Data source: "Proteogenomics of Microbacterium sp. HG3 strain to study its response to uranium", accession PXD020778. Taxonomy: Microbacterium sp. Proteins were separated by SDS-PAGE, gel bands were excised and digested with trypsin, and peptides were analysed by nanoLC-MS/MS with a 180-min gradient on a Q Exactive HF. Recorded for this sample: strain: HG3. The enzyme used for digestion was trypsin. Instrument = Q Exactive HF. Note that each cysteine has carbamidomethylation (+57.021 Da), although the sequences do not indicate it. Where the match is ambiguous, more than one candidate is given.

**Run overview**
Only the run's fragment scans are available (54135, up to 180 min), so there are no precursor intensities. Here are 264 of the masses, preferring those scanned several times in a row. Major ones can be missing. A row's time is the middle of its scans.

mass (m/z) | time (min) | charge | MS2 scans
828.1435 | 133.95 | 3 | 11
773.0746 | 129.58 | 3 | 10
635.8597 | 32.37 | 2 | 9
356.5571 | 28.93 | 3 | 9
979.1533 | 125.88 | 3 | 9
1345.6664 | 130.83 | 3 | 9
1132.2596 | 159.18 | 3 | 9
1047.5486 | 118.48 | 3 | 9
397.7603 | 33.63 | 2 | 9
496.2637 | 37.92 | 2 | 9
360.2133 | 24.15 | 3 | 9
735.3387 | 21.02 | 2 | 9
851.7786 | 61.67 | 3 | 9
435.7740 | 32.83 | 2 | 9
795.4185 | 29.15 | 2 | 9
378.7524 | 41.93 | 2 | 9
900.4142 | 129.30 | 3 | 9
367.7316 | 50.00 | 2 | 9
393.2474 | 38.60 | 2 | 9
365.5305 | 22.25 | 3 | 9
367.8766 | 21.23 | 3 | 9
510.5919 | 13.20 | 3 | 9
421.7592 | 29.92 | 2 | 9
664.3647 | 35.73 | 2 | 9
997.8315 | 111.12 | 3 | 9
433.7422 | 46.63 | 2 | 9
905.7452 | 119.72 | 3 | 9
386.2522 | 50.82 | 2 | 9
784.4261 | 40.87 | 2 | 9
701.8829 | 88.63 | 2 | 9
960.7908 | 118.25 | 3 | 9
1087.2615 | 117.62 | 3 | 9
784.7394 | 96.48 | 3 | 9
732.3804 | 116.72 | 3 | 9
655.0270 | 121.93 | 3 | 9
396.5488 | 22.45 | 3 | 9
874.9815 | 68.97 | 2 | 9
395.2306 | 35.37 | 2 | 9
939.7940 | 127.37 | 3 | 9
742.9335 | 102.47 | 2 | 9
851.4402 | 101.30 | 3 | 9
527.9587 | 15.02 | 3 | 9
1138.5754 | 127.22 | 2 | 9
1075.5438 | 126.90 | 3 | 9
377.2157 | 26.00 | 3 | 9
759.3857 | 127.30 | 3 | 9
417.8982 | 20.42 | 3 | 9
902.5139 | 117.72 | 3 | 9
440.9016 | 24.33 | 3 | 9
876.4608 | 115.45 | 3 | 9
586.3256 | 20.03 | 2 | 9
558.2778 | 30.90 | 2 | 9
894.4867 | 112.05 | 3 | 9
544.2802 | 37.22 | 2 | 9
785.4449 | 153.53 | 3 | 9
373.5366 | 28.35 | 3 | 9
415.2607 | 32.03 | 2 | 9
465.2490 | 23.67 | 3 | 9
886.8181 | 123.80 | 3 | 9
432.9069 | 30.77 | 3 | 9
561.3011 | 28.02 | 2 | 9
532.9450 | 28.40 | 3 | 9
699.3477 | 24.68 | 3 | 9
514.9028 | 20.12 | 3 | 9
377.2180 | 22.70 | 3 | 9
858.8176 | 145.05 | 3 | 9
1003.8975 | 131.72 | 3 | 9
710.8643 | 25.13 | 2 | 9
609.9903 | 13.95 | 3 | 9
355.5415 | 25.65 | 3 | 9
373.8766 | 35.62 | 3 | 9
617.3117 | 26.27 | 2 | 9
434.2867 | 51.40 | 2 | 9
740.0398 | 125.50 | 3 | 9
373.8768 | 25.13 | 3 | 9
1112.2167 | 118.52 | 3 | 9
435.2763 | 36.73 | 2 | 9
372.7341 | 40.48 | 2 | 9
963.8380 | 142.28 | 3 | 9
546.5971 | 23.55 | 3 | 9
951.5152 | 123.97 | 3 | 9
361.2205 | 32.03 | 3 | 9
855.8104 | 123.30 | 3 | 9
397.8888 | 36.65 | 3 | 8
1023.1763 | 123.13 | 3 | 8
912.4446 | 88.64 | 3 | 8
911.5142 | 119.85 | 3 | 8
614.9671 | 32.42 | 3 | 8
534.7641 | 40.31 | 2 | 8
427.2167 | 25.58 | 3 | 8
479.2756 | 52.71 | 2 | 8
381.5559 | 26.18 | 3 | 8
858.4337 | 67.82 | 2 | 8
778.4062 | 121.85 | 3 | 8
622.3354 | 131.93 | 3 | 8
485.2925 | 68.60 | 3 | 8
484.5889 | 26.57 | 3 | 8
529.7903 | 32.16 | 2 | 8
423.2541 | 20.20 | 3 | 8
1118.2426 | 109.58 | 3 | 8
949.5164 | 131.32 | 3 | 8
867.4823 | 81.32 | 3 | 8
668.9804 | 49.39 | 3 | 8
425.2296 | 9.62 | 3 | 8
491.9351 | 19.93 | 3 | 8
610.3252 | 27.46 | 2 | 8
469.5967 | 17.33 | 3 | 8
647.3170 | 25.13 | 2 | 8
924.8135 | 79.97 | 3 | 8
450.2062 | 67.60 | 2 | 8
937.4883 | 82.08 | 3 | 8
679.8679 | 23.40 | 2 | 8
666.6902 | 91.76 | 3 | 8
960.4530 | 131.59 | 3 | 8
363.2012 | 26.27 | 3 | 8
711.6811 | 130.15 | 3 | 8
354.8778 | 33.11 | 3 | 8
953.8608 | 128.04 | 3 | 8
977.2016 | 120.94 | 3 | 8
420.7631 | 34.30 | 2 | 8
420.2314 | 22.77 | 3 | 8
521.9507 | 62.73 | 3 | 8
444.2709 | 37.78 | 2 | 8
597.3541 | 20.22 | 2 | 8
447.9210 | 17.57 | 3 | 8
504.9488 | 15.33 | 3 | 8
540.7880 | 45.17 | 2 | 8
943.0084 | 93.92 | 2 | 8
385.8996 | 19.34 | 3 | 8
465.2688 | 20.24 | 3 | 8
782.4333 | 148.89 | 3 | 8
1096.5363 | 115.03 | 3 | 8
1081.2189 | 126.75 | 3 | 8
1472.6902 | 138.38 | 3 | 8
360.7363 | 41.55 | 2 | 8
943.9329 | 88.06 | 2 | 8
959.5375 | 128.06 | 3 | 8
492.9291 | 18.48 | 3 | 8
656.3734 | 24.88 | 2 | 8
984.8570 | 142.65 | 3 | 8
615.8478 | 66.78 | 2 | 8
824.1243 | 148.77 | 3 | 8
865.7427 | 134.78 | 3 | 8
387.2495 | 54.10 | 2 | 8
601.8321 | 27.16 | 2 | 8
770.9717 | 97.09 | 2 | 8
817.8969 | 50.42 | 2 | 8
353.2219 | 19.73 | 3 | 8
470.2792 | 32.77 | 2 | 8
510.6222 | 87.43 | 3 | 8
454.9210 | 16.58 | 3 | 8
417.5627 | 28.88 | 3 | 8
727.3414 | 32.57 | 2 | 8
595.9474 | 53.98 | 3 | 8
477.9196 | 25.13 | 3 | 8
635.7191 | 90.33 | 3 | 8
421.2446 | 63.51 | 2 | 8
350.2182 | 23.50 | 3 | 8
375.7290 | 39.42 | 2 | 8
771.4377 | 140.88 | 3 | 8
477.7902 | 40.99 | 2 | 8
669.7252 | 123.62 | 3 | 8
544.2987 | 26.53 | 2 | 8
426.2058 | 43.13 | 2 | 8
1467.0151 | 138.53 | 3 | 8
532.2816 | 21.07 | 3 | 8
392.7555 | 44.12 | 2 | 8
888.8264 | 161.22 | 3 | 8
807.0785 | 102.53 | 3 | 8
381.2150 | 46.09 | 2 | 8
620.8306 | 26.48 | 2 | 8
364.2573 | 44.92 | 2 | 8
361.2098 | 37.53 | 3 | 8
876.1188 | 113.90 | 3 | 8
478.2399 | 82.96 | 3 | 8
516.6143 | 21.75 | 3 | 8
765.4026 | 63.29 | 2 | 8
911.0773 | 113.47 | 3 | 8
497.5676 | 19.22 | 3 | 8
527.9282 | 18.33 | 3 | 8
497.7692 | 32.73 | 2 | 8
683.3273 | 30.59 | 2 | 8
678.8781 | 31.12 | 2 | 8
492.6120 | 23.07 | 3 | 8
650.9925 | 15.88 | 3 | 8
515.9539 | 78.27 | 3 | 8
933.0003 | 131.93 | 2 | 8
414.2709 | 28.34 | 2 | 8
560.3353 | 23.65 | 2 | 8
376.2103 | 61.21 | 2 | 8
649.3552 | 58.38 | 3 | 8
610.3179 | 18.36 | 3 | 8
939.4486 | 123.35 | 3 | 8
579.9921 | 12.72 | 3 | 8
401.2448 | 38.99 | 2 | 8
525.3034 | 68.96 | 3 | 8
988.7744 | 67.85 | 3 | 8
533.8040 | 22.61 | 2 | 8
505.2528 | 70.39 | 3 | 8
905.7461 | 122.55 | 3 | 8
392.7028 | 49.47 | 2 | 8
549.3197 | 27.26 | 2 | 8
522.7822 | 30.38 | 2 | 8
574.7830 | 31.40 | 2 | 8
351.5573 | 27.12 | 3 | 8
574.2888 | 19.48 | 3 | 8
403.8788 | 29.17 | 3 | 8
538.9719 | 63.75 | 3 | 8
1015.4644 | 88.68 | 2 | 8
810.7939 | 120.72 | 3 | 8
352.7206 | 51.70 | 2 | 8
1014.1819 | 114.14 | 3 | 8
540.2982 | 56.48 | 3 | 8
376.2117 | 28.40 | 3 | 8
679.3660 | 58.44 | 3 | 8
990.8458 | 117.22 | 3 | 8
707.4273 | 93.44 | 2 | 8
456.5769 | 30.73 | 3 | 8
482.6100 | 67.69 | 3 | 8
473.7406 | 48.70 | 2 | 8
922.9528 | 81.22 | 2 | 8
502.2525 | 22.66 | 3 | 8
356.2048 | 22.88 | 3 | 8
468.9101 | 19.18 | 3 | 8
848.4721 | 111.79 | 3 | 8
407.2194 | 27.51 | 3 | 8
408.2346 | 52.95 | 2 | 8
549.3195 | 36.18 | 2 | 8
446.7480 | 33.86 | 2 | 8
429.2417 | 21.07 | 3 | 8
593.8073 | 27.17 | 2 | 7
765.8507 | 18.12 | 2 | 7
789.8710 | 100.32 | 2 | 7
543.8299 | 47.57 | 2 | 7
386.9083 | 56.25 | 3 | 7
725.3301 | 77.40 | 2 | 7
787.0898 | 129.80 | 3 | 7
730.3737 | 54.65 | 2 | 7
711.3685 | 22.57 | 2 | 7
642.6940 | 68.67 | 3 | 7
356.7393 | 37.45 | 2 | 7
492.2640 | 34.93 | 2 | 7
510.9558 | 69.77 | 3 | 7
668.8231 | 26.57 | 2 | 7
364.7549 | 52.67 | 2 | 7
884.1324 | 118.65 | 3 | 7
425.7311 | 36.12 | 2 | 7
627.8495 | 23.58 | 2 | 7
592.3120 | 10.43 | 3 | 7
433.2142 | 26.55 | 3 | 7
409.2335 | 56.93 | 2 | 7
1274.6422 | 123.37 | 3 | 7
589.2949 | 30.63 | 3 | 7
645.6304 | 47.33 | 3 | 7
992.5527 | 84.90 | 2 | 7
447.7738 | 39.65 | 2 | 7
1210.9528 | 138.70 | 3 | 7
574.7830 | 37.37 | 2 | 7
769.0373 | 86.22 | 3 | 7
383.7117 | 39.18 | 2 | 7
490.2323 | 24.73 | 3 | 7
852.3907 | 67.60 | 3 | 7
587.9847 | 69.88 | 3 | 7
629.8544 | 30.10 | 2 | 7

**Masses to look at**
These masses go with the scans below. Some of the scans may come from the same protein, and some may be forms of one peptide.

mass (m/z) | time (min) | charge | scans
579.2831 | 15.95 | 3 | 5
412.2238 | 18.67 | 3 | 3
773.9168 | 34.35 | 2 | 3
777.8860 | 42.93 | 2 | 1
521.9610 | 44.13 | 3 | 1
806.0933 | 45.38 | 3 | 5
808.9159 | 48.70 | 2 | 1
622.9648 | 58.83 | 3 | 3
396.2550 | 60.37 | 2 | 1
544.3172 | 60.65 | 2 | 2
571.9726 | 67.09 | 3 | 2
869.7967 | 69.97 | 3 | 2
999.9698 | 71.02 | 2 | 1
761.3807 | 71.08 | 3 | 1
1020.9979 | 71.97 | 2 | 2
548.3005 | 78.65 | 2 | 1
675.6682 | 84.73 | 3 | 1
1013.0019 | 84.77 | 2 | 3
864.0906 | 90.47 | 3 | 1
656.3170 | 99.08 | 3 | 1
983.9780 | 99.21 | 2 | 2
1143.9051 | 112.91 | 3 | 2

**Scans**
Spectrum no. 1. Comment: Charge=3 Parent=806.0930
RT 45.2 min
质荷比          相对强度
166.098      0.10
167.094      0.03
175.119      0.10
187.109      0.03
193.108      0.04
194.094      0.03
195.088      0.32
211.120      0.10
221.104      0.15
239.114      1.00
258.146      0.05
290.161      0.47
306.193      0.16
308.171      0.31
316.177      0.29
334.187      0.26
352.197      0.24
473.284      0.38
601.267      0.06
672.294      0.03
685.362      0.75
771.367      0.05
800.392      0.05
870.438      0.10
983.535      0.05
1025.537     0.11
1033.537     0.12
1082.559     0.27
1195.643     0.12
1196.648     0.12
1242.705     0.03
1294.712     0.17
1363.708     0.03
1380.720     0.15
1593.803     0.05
Ranking:
1. HTIPPYNEAVVLGPKDPDGVAAR	fairly high
Protein: Coenzyme F420-0:L-glutamate ligase (NMQ05_08385, A0ACD4BAV2, Microbacterium maritypicum)
Fragment assignments: {"y1+": 175.119, "y5+": 473.284, "y7+": 685.362, "y8+": 800.392, "y10+": 1025.537, "y11+": 1082.559, "y12+": 1195.643, "y13+": 1294.712, "b2+": 239.114, "b3+": 352.197, "b2-H2O+": 221.104, "b3-H2O+": 334.187, "a2+": 211.120, "internal PPYNEA": 672.294, "y12+ isotope": 1196.648}

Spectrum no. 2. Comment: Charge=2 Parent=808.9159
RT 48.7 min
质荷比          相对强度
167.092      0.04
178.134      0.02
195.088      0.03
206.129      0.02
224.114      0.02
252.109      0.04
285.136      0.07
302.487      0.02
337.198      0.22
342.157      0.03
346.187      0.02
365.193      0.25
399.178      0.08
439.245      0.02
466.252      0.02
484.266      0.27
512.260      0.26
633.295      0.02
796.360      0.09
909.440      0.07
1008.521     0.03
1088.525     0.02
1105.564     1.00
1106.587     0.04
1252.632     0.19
Ranking:
1. LGGHFPVLYTGENGR	high
Protein: Glycine dehydrogenase (decarboxylating) (gcvP, A0A4Y4BAK5, Microbacterium maritypicum)
Fragment assignments: {"y3+": 346.187, "y6+": 633.295, "y7+": 796.360, "y8+": 909.440, "y9+": 1008.521, "y10+": 1105.564, "y11+": 1252.632, "b4+": 365.193, "b5+": 512.260, "a4+": 337.198, "a5+": 484.266, "internal GH-CO": 167.092, "internal GH": 195.088, "internal GGH": 252.109, "internal HF": 285.136, "internal GHF": 342.157, "internal GGHF": 399.178}

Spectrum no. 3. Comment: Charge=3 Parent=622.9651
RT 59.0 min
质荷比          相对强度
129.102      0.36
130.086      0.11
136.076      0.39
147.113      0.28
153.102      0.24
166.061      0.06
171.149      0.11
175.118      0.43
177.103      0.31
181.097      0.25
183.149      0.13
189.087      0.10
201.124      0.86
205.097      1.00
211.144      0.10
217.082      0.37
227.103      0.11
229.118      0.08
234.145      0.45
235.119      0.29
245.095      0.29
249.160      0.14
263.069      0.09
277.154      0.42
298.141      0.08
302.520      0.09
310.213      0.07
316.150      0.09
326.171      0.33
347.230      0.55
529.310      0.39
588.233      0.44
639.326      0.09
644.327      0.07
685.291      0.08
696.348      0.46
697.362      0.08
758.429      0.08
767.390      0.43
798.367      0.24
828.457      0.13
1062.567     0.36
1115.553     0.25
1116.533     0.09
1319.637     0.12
Ranking:
1. FGVPM[Oxidation]GFGGPHAGYMAVR	fairly high
Protein: Glycine dehydrogenase (decarboxylating) (gcvP, A0A4Y4BAK5, Microbacterium maritypicum)
Fragment assignments: {"y1+": 175.118, "y5+": 639.326, "y6+": 696.348, "y7+": 767.390, "y11+": 1115.553, "y13+": 1319.637, "b2+": 205.097, "a2+": 177.103, "Y immonium": 136.076}

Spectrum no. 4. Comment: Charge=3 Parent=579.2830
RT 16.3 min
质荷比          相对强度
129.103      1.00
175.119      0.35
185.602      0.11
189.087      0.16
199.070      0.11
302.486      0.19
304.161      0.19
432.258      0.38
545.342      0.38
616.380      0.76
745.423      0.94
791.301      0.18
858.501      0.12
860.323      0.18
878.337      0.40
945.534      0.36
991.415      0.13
Ranking:
1. KSEDDSESIEALKER	high
Protein: dUTPase (MLI01_19680, A0A4Y4BB40, Microbacterium maritypicum)
Fragment assignments: {"y1+": 175.119, "y2+": 304.161, "y3+": 432.258, "y4+": 545.342, "y5+": 616.380, "y6+": 745.423, "y7+": 858.501, "y8+": 945.534, "b7+": 791.301, "b8+": 878.337, "b9+": 991.415, "b8-H2O+": 860.323}

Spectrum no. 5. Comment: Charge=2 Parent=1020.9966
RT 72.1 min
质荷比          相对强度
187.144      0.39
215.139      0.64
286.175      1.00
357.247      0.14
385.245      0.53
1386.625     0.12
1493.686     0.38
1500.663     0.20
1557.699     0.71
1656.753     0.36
Ranking:
1. TIAVVGGGDSAM[Oxidation]EEATFLTR	fairly high
Protein: Thioredoxin reductase (trxB, A0AAD3X076, Microbacterium maritypicum)
Fragment assignments: {"y12+": 1386.625, "y14+": 1500.663, "y16+": 1656.753, "b2+": 215.139, "b3+": 286.175, "b4+": 385.245, "y15-CH4SO+": 1493.686, "a2+": 187.144, "a4+": 357.247}

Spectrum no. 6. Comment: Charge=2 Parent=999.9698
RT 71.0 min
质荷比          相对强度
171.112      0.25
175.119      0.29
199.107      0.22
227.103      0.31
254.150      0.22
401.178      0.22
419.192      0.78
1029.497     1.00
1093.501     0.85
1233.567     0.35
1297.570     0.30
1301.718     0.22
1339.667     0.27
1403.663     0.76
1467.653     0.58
Ranking:
1. TPYGIGLGM[Oxidation]PETM[Oxidation]EMALR	low
2. TPYGIGLGM[Oxidation]PETMEM[Oxidation]ALR	low
Protein: Coenzyme F420-0:L-glutamate ligase (NMQ05_08385, A0ACD4BAV2, Microbacterium maritypicum)
Fragment assignments, taking the likeliest candidate: {"y1+": 175.119, "y9+": 1093.501, "y11+": 1297.570, "y13+": 1467.653, "b2+": 199.107, "b4+": 419.192, "b12+": 1233.567, "y9-CH4SO+": 1029.497, "y13-CH4SO+": 1403.663, "b4-H2O+": 401.178, "a2+": 171.112, "internal PE": 227.103}

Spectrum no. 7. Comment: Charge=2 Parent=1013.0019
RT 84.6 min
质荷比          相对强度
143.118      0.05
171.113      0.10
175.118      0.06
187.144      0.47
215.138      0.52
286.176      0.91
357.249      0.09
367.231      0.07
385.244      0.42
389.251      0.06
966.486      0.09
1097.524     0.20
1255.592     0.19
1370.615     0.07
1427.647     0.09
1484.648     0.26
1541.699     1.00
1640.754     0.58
Against scan 5, this peptide measures about 15.99 Da lighter. Recurring here: scan 5's b2+, b3+ and b4+. Moved by the same mass: scan 5's y12+ to 1370.615, y14+ to 1484.648, y16+ to 1640.754.
Ranking:
1. TIAVVGGGDSAMEEATFLTR	high
Protein: Thioredoxin reductase (trxB, A0AAD3X076, Microbacterium maritypicum)
Fragment assignments: {"y1+": 175.118, "y3+": 389.251, "y8+": 966.486, "y9+": 1097.524, "y11+": 1255.592, "y12+": 1370.615, "y13+": 1427.647, "y14+": 1484.648, "y15+": 1541.699, "y16+": 1640.754, "b2+": 215.138, "b3+": 286.176, "b4+": 385.244, "b4-H2O+": 367.231, "a2+": 187.144, "a4+": 357.249, "internal AV-CO": 143.118, "internal AV": 171.113}

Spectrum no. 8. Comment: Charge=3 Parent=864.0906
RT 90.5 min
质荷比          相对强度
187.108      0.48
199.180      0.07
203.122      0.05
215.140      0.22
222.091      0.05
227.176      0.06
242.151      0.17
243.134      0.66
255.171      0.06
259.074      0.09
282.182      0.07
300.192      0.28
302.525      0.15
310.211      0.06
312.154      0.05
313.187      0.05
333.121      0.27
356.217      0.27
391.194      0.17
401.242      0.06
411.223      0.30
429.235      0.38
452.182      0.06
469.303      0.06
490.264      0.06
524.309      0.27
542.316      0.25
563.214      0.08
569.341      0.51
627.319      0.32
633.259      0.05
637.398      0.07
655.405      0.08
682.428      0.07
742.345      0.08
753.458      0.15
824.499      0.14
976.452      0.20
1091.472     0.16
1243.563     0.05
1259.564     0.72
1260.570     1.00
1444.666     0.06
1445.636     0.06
Ranking: unidentified
Some peaks fit a peptide that may have been co-isolated: SVIELILTEM[Oxidation]GQPADAYDHVTDR, charge 3, m/z 863.76; its peaks: b2+ 187.108, b3+ 300.192, y3+ 391.194, b4+ 429.235, y4+ 490.264, b5+ 542.316, y5+ 627.319, b6+ 655.405, y6+ 742.345, y8+ 976.452, y9+ 1091.472, y11+ 1259.564

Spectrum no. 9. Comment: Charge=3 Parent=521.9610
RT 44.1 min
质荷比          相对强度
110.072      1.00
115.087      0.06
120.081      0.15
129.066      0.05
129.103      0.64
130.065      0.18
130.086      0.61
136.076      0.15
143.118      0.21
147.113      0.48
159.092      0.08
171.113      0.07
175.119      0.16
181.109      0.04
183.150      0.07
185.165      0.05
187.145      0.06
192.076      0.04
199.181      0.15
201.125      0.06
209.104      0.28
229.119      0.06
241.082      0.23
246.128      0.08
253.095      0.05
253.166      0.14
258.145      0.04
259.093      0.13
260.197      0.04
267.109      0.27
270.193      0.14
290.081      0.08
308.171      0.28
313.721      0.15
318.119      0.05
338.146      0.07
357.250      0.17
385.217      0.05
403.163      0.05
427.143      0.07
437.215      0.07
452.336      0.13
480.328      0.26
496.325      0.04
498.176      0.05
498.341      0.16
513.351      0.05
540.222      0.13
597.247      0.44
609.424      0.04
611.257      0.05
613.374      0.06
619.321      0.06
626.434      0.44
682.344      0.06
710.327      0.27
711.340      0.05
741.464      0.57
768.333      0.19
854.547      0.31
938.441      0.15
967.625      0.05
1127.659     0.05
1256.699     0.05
Ranking:
1. VAHECILDLRPLK	high
Protein: Glycine dehydrogenase (decarboxylating) (gcvP, A0A4Y4BAK5, Microbacterium maritypicum)
Fragment assignments: {"y1+": 147.113, "y2+": 260.197, "y3+": 357.250, "y4+": 513.351, "y5+": 626.434, "y5++": 313.721, "y6+": 741.464, "y7+": 854.547, "y8+": 967.625, "y9+": 1127.659, "y10+": 1256.699, "b2+": 171.113, "b3+": 308.171, "b4+": 437.215, "b5+": 597.247, "b6+": 710.327, "b8+": 938.441, "y1-H2O+": 129.103, "y1-NH3+": 130.086, "y4-NH3+": 496.325, "a2+": 143.118, "internal AH-CO": 181.109, "internal LD-CO": 201.125, "internal AH": 209.104, "internal LD": 229.119, "internal HE": 267.109, "internal LR": 270.193, "internal EC": 290.081, "internal AHE": 338.146, "internal DLR": 385.217, "internal ECI": 403.163, "internal HEC": 427.143, "internal LRPL": 480.328, "internal AHEC": 498.176, "internal HECI": 540.222, "H immonium": 110.072}

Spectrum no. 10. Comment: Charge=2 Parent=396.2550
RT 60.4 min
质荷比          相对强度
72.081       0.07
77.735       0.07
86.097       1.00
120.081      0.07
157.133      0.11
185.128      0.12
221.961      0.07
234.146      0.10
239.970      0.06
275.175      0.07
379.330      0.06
Ranking:
1. LALFLSK	medium
Protein: Coenzyme F420-0:L-glutamate ligase (NMQ05_08385, A0ACD4BAV2, Microbacterium maritypicum), if the peptide is right
Fragment assignments: {"y2+": 234.146, "b2+": 185.128, "a2+": 157.133, "L/I immonium": 86.097, "F immonium": 120.081}

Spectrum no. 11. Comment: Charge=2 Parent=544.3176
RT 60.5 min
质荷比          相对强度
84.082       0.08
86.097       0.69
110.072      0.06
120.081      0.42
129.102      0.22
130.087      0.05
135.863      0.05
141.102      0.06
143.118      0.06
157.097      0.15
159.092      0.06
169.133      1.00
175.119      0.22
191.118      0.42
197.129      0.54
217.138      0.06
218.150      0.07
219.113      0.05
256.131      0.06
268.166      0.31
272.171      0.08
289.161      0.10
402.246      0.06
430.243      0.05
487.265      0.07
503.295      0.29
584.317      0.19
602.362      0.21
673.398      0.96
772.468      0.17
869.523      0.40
Ranking:
1. AFPVAVTIGGR	high
Protein: a variant or close relative of Uncharacterized protein (MLI01_22980, A0A4Y4BBX6, Microbacterium maritypicum)
Fragment assignments: {"y1+": 175.119, "y3+": 289.161, "y4+": 402.246, "y5+": 503.295, "y6+": 602.362, "y7+": 673.398, "y8+": 772.468, "y9+": 869.523, "b2+": 219.113, "a2+": 191.118, "internal PV-CO": 169.133, "internal PV": 197.129, "internal PVA": 268.166, "L/I immonium": 86.097, "F immonium": 120.081}

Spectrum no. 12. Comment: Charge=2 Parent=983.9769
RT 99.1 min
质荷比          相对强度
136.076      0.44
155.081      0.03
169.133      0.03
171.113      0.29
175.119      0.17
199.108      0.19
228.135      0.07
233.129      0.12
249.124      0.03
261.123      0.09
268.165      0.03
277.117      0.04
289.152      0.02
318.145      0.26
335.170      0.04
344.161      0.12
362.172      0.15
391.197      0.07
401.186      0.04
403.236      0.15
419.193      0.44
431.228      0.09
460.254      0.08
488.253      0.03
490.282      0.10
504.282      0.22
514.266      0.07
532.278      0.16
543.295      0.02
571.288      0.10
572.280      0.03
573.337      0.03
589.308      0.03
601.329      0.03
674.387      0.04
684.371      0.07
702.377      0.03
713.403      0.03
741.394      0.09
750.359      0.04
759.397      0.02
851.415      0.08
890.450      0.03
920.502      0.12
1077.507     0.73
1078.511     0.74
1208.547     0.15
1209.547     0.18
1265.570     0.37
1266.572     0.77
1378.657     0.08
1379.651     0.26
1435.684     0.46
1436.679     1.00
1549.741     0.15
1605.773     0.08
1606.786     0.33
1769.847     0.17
Ranking:
1. TPYGIGLGMPETMEMALR	high
Protein: Coenzyme F420-0:L-glutamate ligase (NMQ05_08385, A0ACD4BAV2, Microbacterium maritypicum)
Fragment assignments: {"y1+": 175.119, "y4+": 490.282, "y6+": 750.359, "y7+": 851.415, "y9+": 1077.507, "y10+": 1208.547, "y11+": 1265.570, "y12+": 1378.657, "y13+": 1435.684, "y15+": 1605.773, "b2+": 199.108, "b3+": 362.172, "b4+": 419.193, "b5+": 532.278, "b6+": 589.308, "b7+": 702.377, "b8+": 759.397, "b9+": 890.450, "b3-H2O+": 344.161, "b4-H2O+": 401.186, "b5-H2O+": 514.266, "b6-H2O+": 571.288, "b7-H2O+": 684.371, "b8-H2O+": 741.394, "a2+": 171.113, "a4+": 391.197, "a5+": 504.282, "a7+": 674.387, "internal GIG": 228.135, "internal PY-CO": 233.129, "internal PY": 261.123, "internal PYG": 318.145, "internal PYGI": 431.228, "internal PYGIG": 488.253, "Y immonium": 136.076, "y9+ isotope": 1078.511, "y10+ isotope": 1209.547}

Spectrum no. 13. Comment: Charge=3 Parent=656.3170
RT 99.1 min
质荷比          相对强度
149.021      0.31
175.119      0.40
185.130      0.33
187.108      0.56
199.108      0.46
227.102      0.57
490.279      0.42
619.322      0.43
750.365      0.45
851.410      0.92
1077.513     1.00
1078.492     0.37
The same neutral mass as scan 12, at another charge and at about the same time. Shared peaks include scan 12's b2+, y1+, y4+, y6+, y7+ and y9+.
Ranking:
1. TPYGIGLGMPETMEMALR	fairly high
Protein: Coenzyme F420-0:L-glutamate ligase (NMQ05_08385, A0ACD4BAV2, Microbacterium maritypicum)
Fragment assignments: {"y1+": 175.119, "y4+": 490.279, "y5+": 619.322, "y6+": 750.365, "y7+": 851.410, "y9+": 1077.513, "b2+": 199.108, "internal AL": 185.130, "internal PE": 227.102}

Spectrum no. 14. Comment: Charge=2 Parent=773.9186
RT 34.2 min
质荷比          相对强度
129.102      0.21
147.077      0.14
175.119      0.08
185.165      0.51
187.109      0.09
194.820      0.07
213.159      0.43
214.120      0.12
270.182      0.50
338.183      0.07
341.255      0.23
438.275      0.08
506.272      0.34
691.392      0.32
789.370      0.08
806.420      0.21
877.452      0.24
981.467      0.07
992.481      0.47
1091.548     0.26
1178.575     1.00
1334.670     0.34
Ranking:
1. LVGVSVDADGKPAYR	high
Protein: Glycine dehydrogenase (decarboxylating) (gcvP, A0A4Y4BAK5, Microbacterium maritypicum)
Fragment assignments: {"y1+": 175.119, "y2+": 338.183, "y4+": 506.272, "y6+": 691.392, "y7+": 806.420, "y8+": 877.452, "y9+": 992.481, "y10+": 1091.548, "y11+": 1178.575, "y13+": 1334.670, "b2+": 213.159, "b3+": 270.182, "b5-H2O+": 438.275, "a2+": 185.165, "internal VS": 187.109}

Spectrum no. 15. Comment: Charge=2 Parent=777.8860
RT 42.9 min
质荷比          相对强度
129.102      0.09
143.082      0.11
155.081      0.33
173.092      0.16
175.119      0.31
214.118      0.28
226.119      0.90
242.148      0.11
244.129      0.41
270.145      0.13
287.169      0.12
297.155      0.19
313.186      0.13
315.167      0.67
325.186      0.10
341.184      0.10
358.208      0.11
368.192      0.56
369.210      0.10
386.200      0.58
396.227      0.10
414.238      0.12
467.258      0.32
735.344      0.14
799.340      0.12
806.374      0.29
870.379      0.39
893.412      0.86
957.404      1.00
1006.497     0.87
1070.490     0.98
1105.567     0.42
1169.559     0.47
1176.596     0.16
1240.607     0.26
Ranking:
1. ATAAAVLSANYM[Oxidation]AER	high
Protein: Glycine dehydrogenase (decarboxylating) (gcvP, A0A4Y4BAK5, Microbacterium maritypicum)
Fragment assignments: {"y1+": 175.119, "y6+": 799.340, "y7+": 870.379, "y8+": 957.404, "y9+": 1070.490, "y10+": 1169.559, "y11+": 1240.607, "b2+": 173.092, "b3+": 244.129, "b4+": 315.167, "b5+": 386.200, "y6-CH4SO+": 735.344, "y7-CH4SO+": 806.374, "y8-CH4SO+": 893.412, "y9-CH4SO+": 1006.497, "y10-CH4SO+": 1105.567, "y11-CH4SO+": 1176.596, "b2-H2O+": 155.081, "b3-H2O+": 226.119, "b4-H2O+": 297.155, "b5-H2O+": 368.192, "b6-H2O+": 467.258, "a4+": 287.169, "a5+": 358.208, "internal AA": 143.082, "internal AAA": 214.118, "internal AAV": 242.148, "internal AAAV": 313.186}

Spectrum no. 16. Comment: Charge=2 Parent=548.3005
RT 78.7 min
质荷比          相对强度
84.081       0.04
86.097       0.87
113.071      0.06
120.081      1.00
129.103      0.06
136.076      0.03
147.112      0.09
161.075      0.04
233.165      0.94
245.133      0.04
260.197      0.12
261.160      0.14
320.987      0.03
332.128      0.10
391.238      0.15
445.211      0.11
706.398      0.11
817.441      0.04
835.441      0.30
Ranking:
1. FIEAMIMIK	high
Protein: Glycine dehydrogenase (decarboxylating) (gcvP, A0A4Y4BAK5, Microbacterium maritypicum)
Fragment assignments: {"y1+": 147.112, "y2+": 260.197, "y3+": 391.238, "y6+": 706.398, "y7+": 835.441, "b2+": 261.160, "y1-H2O+": 129.103, "a2+": 233.165, "internal MI": 245.133, "internal EAM": 332.128, "internal IEAM": 445.211, "K-NH3 immonium": 84.081, "L/I immonium": 86.097, "F immonium": 120.081}

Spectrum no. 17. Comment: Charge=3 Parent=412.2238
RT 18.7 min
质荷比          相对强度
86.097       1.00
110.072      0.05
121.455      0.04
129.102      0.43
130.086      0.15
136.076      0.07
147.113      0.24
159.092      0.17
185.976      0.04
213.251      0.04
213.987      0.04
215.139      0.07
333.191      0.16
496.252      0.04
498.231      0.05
Ranking:
1. LERPDKYWK	fairly high
Fragment assignments: {"y1+": 147.113, "y2+": 333.191, "y3+": 496.252, "y1-H2O+": 129.102, "y1-NH3+": 130.086, "a2+": 215.139, "internal ERPD": 498.231, "L/I immonium": 86.097, "Y immonium": 136.076, "W immonium": 159.092}

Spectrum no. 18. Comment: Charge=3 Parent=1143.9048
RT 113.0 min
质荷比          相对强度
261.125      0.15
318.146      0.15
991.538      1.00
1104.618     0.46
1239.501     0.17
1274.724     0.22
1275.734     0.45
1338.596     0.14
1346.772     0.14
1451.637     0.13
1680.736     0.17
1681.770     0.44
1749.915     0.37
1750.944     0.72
Ranking:
1. AEHFGGYTFDGGVISAAPYGSAGILPISWAYVR	low
Protein: Glycine dehydrogenase (decarboxylating) (gcvP, A0A4Y4BAK5, Microbacterium maritypicum), if the peptide is right
Fragment assignments: {"y8+": 991.538, "y9+": 1104.618, "y11+": 1274.724, "y16+": 1749.915, "b12+": 1239.501, "b13+": 1338.596, "b14+": 1451.637, "b17+": 1680.736, "internal PY": 261.125, "internal PYG": 318.146}

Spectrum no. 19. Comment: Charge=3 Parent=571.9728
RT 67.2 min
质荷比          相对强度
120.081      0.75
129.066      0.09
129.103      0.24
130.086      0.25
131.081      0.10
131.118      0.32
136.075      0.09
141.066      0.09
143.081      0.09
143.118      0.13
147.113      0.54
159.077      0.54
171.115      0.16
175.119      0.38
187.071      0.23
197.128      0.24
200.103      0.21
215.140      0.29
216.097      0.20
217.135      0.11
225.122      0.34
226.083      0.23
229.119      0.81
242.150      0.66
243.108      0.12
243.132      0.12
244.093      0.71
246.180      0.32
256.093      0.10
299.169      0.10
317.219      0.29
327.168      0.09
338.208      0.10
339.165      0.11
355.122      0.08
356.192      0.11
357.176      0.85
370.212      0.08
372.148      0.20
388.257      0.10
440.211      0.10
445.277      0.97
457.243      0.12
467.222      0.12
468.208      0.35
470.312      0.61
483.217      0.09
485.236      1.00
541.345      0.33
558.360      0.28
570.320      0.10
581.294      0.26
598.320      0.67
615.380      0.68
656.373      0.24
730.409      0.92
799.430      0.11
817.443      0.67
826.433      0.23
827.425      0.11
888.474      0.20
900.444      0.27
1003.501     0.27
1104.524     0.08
Ranking:
1. ADLGLEIGQEVDSVIR	fairly high
Protein: Uncharacterized protein (MLI01_22980, A0A4Y4BBX6, Microbacterium maritypicum)
Fragment assignments: {"y1+": 175.119, "y7+": 817.443, "b2+": 187.071, "b4+": 357.176, "y7-H2O+": 799.430, "b4-H2O+": 339.165, "b6-H2O+": 581.294, "a2+": 159.077}
Further peaks fit a co-eluting peptide: LQNEILDASNGLGAAVK, charge 3, m/z 571.64; its peaks: y1+ 147.113, b2+ 242.150, y2+ 246.180, y3+ 317.219, b3+ 356.192, y4+ 388.257, y5+ 445.277, b4+ 485.236, y6+ 558.360, b5+ 598.320, y7+ 615.380, b7+ 826.433

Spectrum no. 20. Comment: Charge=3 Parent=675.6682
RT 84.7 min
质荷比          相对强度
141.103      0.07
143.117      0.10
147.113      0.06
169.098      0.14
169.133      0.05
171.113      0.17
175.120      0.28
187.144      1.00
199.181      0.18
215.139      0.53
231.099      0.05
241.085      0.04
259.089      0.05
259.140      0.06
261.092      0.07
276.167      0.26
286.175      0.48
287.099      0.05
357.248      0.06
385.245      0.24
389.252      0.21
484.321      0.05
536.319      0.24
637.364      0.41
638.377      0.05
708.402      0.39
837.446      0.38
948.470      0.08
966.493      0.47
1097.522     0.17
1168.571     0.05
The same neutral mass as scan 7, in a different charge state and at about the same time. Shared peaks include that scan's b2+, b3+, b4+, y1+, y3+, y8+ and y9+.
Ranking:
1. TIAVVGGGDSAMEEATFLTR	high
Protein: Thioredoxin reductase (trxB, A0AAD3X076, Microbacterium maritypicum)
Fragment assignments: {"y1+": 175.120, "y2+": 276.167, "y3+": 389.252, "y4+": 536.319, "y5+": 637.364, "y6+": 708.402, "y7+": 837.446, "y8+": 966.493, "y9+": 1097.522, "y10+": 1168.571, "b2+": 215.139, "b3+": 286.175, "b4+": 385.245, "b5+": 484.321, "y2-NH3+": 259.140, "y8-H2O+": 948.470, "a2+": 187.144, "a4+": 357.248, "internal AV-CO": 143.117, "internal AV": 171.113, "internal ME": 261.092, "internal GGGD": 287.099}

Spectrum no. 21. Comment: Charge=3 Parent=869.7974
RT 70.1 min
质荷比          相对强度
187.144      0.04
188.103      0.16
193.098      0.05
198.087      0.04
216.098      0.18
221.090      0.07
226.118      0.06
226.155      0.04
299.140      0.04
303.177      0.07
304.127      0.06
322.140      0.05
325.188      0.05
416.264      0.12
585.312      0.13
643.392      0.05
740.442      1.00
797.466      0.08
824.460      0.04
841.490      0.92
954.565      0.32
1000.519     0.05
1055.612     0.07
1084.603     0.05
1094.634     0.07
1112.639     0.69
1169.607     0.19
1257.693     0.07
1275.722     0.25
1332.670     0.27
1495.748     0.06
Ranking:
1. NTVNRPM[Oxidation]IGLGYYGTITPQVIQR	high
Protein: Glycine dehydrogenase (decarboxylating) (gcvP, A0A4Y4BAK5, Microbacterium maritypicum)
Fragment assignments: {"y2+": 303.177, "y3+": 416.264, "y5+": 643.392, "y6+": 740.442, "y7+": 841.490, "y8+": 954.565, "y9+": 1055.612, "y10+": 1112.639, "y11+": 1275.722, "b2+": 216.098, "b5+": 585.312, "b11+": 1169.607, "b12+": 1332.670, "b13+": 1495.748, "y7-NH3+": 824.460, "y10-H2O+": 1094.634, "y11-H2O+": 1257.693, "b2-H2O+": 198.087, "a2+": 188.103, "internal GY-CO": 193.098, "internal GY": 221.090, "internal PQ": 226.118, "internal YGT-H2O": 304.127, "internal YGT": 322.140, "internal PQV": 325.188}

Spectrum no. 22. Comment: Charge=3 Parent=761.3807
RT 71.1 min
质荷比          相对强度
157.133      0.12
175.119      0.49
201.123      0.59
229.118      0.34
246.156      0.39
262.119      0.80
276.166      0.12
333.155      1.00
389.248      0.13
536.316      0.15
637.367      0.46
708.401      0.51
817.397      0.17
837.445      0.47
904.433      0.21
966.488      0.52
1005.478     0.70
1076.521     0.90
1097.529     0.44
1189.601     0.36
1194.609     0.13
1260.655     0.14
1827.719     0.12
Against scan 7, the neutral mass is about 257.13 Da heavier. The peaks in common include scan 7's y1+, y3+, y8+ and y9+.
Ranking:
1. EKTIAVVGGGDSAMEEATFLTR	fairly high
Protein: Thioredoxin reductase (trxB, A0AAD3X076, Microbacterium maritypicum)
Fragment assignments: {"y1+": 175.119, "y2+": 276.166, "y3+": 389.248, "y4+": 536.316, "y5+": 637.367, "y6+": 708.401, "y7+": 837.445, "y8+": 966.488, "y9+": 1097.529}

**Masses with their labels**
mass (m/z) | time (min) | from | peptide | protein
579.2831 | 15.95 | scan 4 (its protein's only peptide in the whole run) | KSEDDSESIEALKER | dUTPase (A0A4Y4BB40) (rests on one peptide)
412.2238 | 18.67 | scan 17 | LERPDKYWK | -
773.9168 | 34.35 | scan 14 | LVGVSVDADGKPAYR | gcvP
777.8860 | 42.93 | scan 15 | ATAAAVLSANYM[Oxidation]AER | gcvP
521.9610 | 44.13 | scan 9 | VAHECILDLRPLK | gcvP
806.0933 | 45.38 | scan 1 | HTIPPYNEAVVLGPKDPDGVAAR | Coenzyme F420-0:L-glutamate ligase (A0ACD4BAV2)
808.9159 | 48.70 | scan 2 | LGGHFPVLYTGENGR | gcvP
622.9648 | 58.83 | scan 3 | FGVPM[Oxidation]GFGGPHAGYMAVR | gcvP
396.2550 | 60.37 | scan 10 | LALFLSK (uncertain) | Coenzyme F420-0:L-glutamate ligase (A0ACD4BAV2), if the peptide is right
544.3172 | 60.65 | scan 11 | AFPVAVTIGGR | a variant or close relative of Uncharacterized protein (A0A4Y4BBX6)
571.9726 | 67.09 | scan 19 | ADLGLEIGQEVDSVIR | Uncharacterized protein (A0A4Y4BBX6)
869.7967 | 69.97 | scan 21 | NTVNRPM[Oxidation]IGLGYYGTITPQVIQR | gcvP
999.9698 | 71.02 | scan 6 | TPYGIGLGM[Oxidation]PETM[Oxidation]EMALR (site uncertain) | Coenzyme F420-0:L-glutamate ligase (A0ACD4BAV2)
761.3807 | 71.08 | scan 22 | EKTIAVVGGGDSAMEEATFLTR | trxB
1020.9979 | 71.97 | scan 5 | TIAVVGGGDSAM[Oxidation]EEATFLTR | trxB
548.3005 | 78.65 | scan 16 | FIEAMIMIK | gcvP
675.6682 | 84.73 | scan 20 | TIAVVGGGDSAMEEATFLTR | trxB
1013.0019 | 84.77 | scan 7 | TIAVVGGGDSAMEEATFLTR | trxB
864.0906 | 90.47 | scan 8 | unassigned | -
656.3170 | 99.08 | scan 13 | TPYGIGLGMPETMEMALR | Coenzyme F420-0:L-glutamate ligase (A0ACD4BAV2)
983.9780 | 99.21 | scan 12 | TPYGIGLGMPETMEMALR | Coenzyme F420-0:L-glutamate ligase (A0ACD4BAV2)
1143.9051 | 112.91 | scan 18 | AEHFGGYTFDGGVISAAPYGSAGILPISWAYVR (uncertain) | gcvP, if the peptide is right

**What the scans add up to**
- Scans 1, 6, 12 and 13: 2 peptides of Coenzyme F420-0:L-glutamate ligase (NMQ05_08385, A0ACD4BAV2, Microbacterium maritypicum). These scans cover residues 89-106 and 149-171 of its 231 residues. Scan 10 may belong here too.
- Scans 2, 3, 9, 14, 15, 16 and 21: 7 peptides of Glycine dehydrogenase (decarboxylating) (gcvP, A0A4Y4BAK5, Microbacterium maritypicum). These scans cover residues 84-106, 279-296, 307-321, 788-830 and 878-886 of its 967 residues. Scan 18 may belong here too.
- Scans 5, 7, 20 and 22: 2 peptides of Thioredoxin reductase (trxB, A0AAD3X076, Microbacterium maritypicum). These scans cover residues 143-164 of its 326 residues.
- Scans 11 and 19: 2 peptides of Uncharacterized protein (MLI01_22980, A0A4Y4BBX6, Microbacterium maritypicum) or of its close relatives.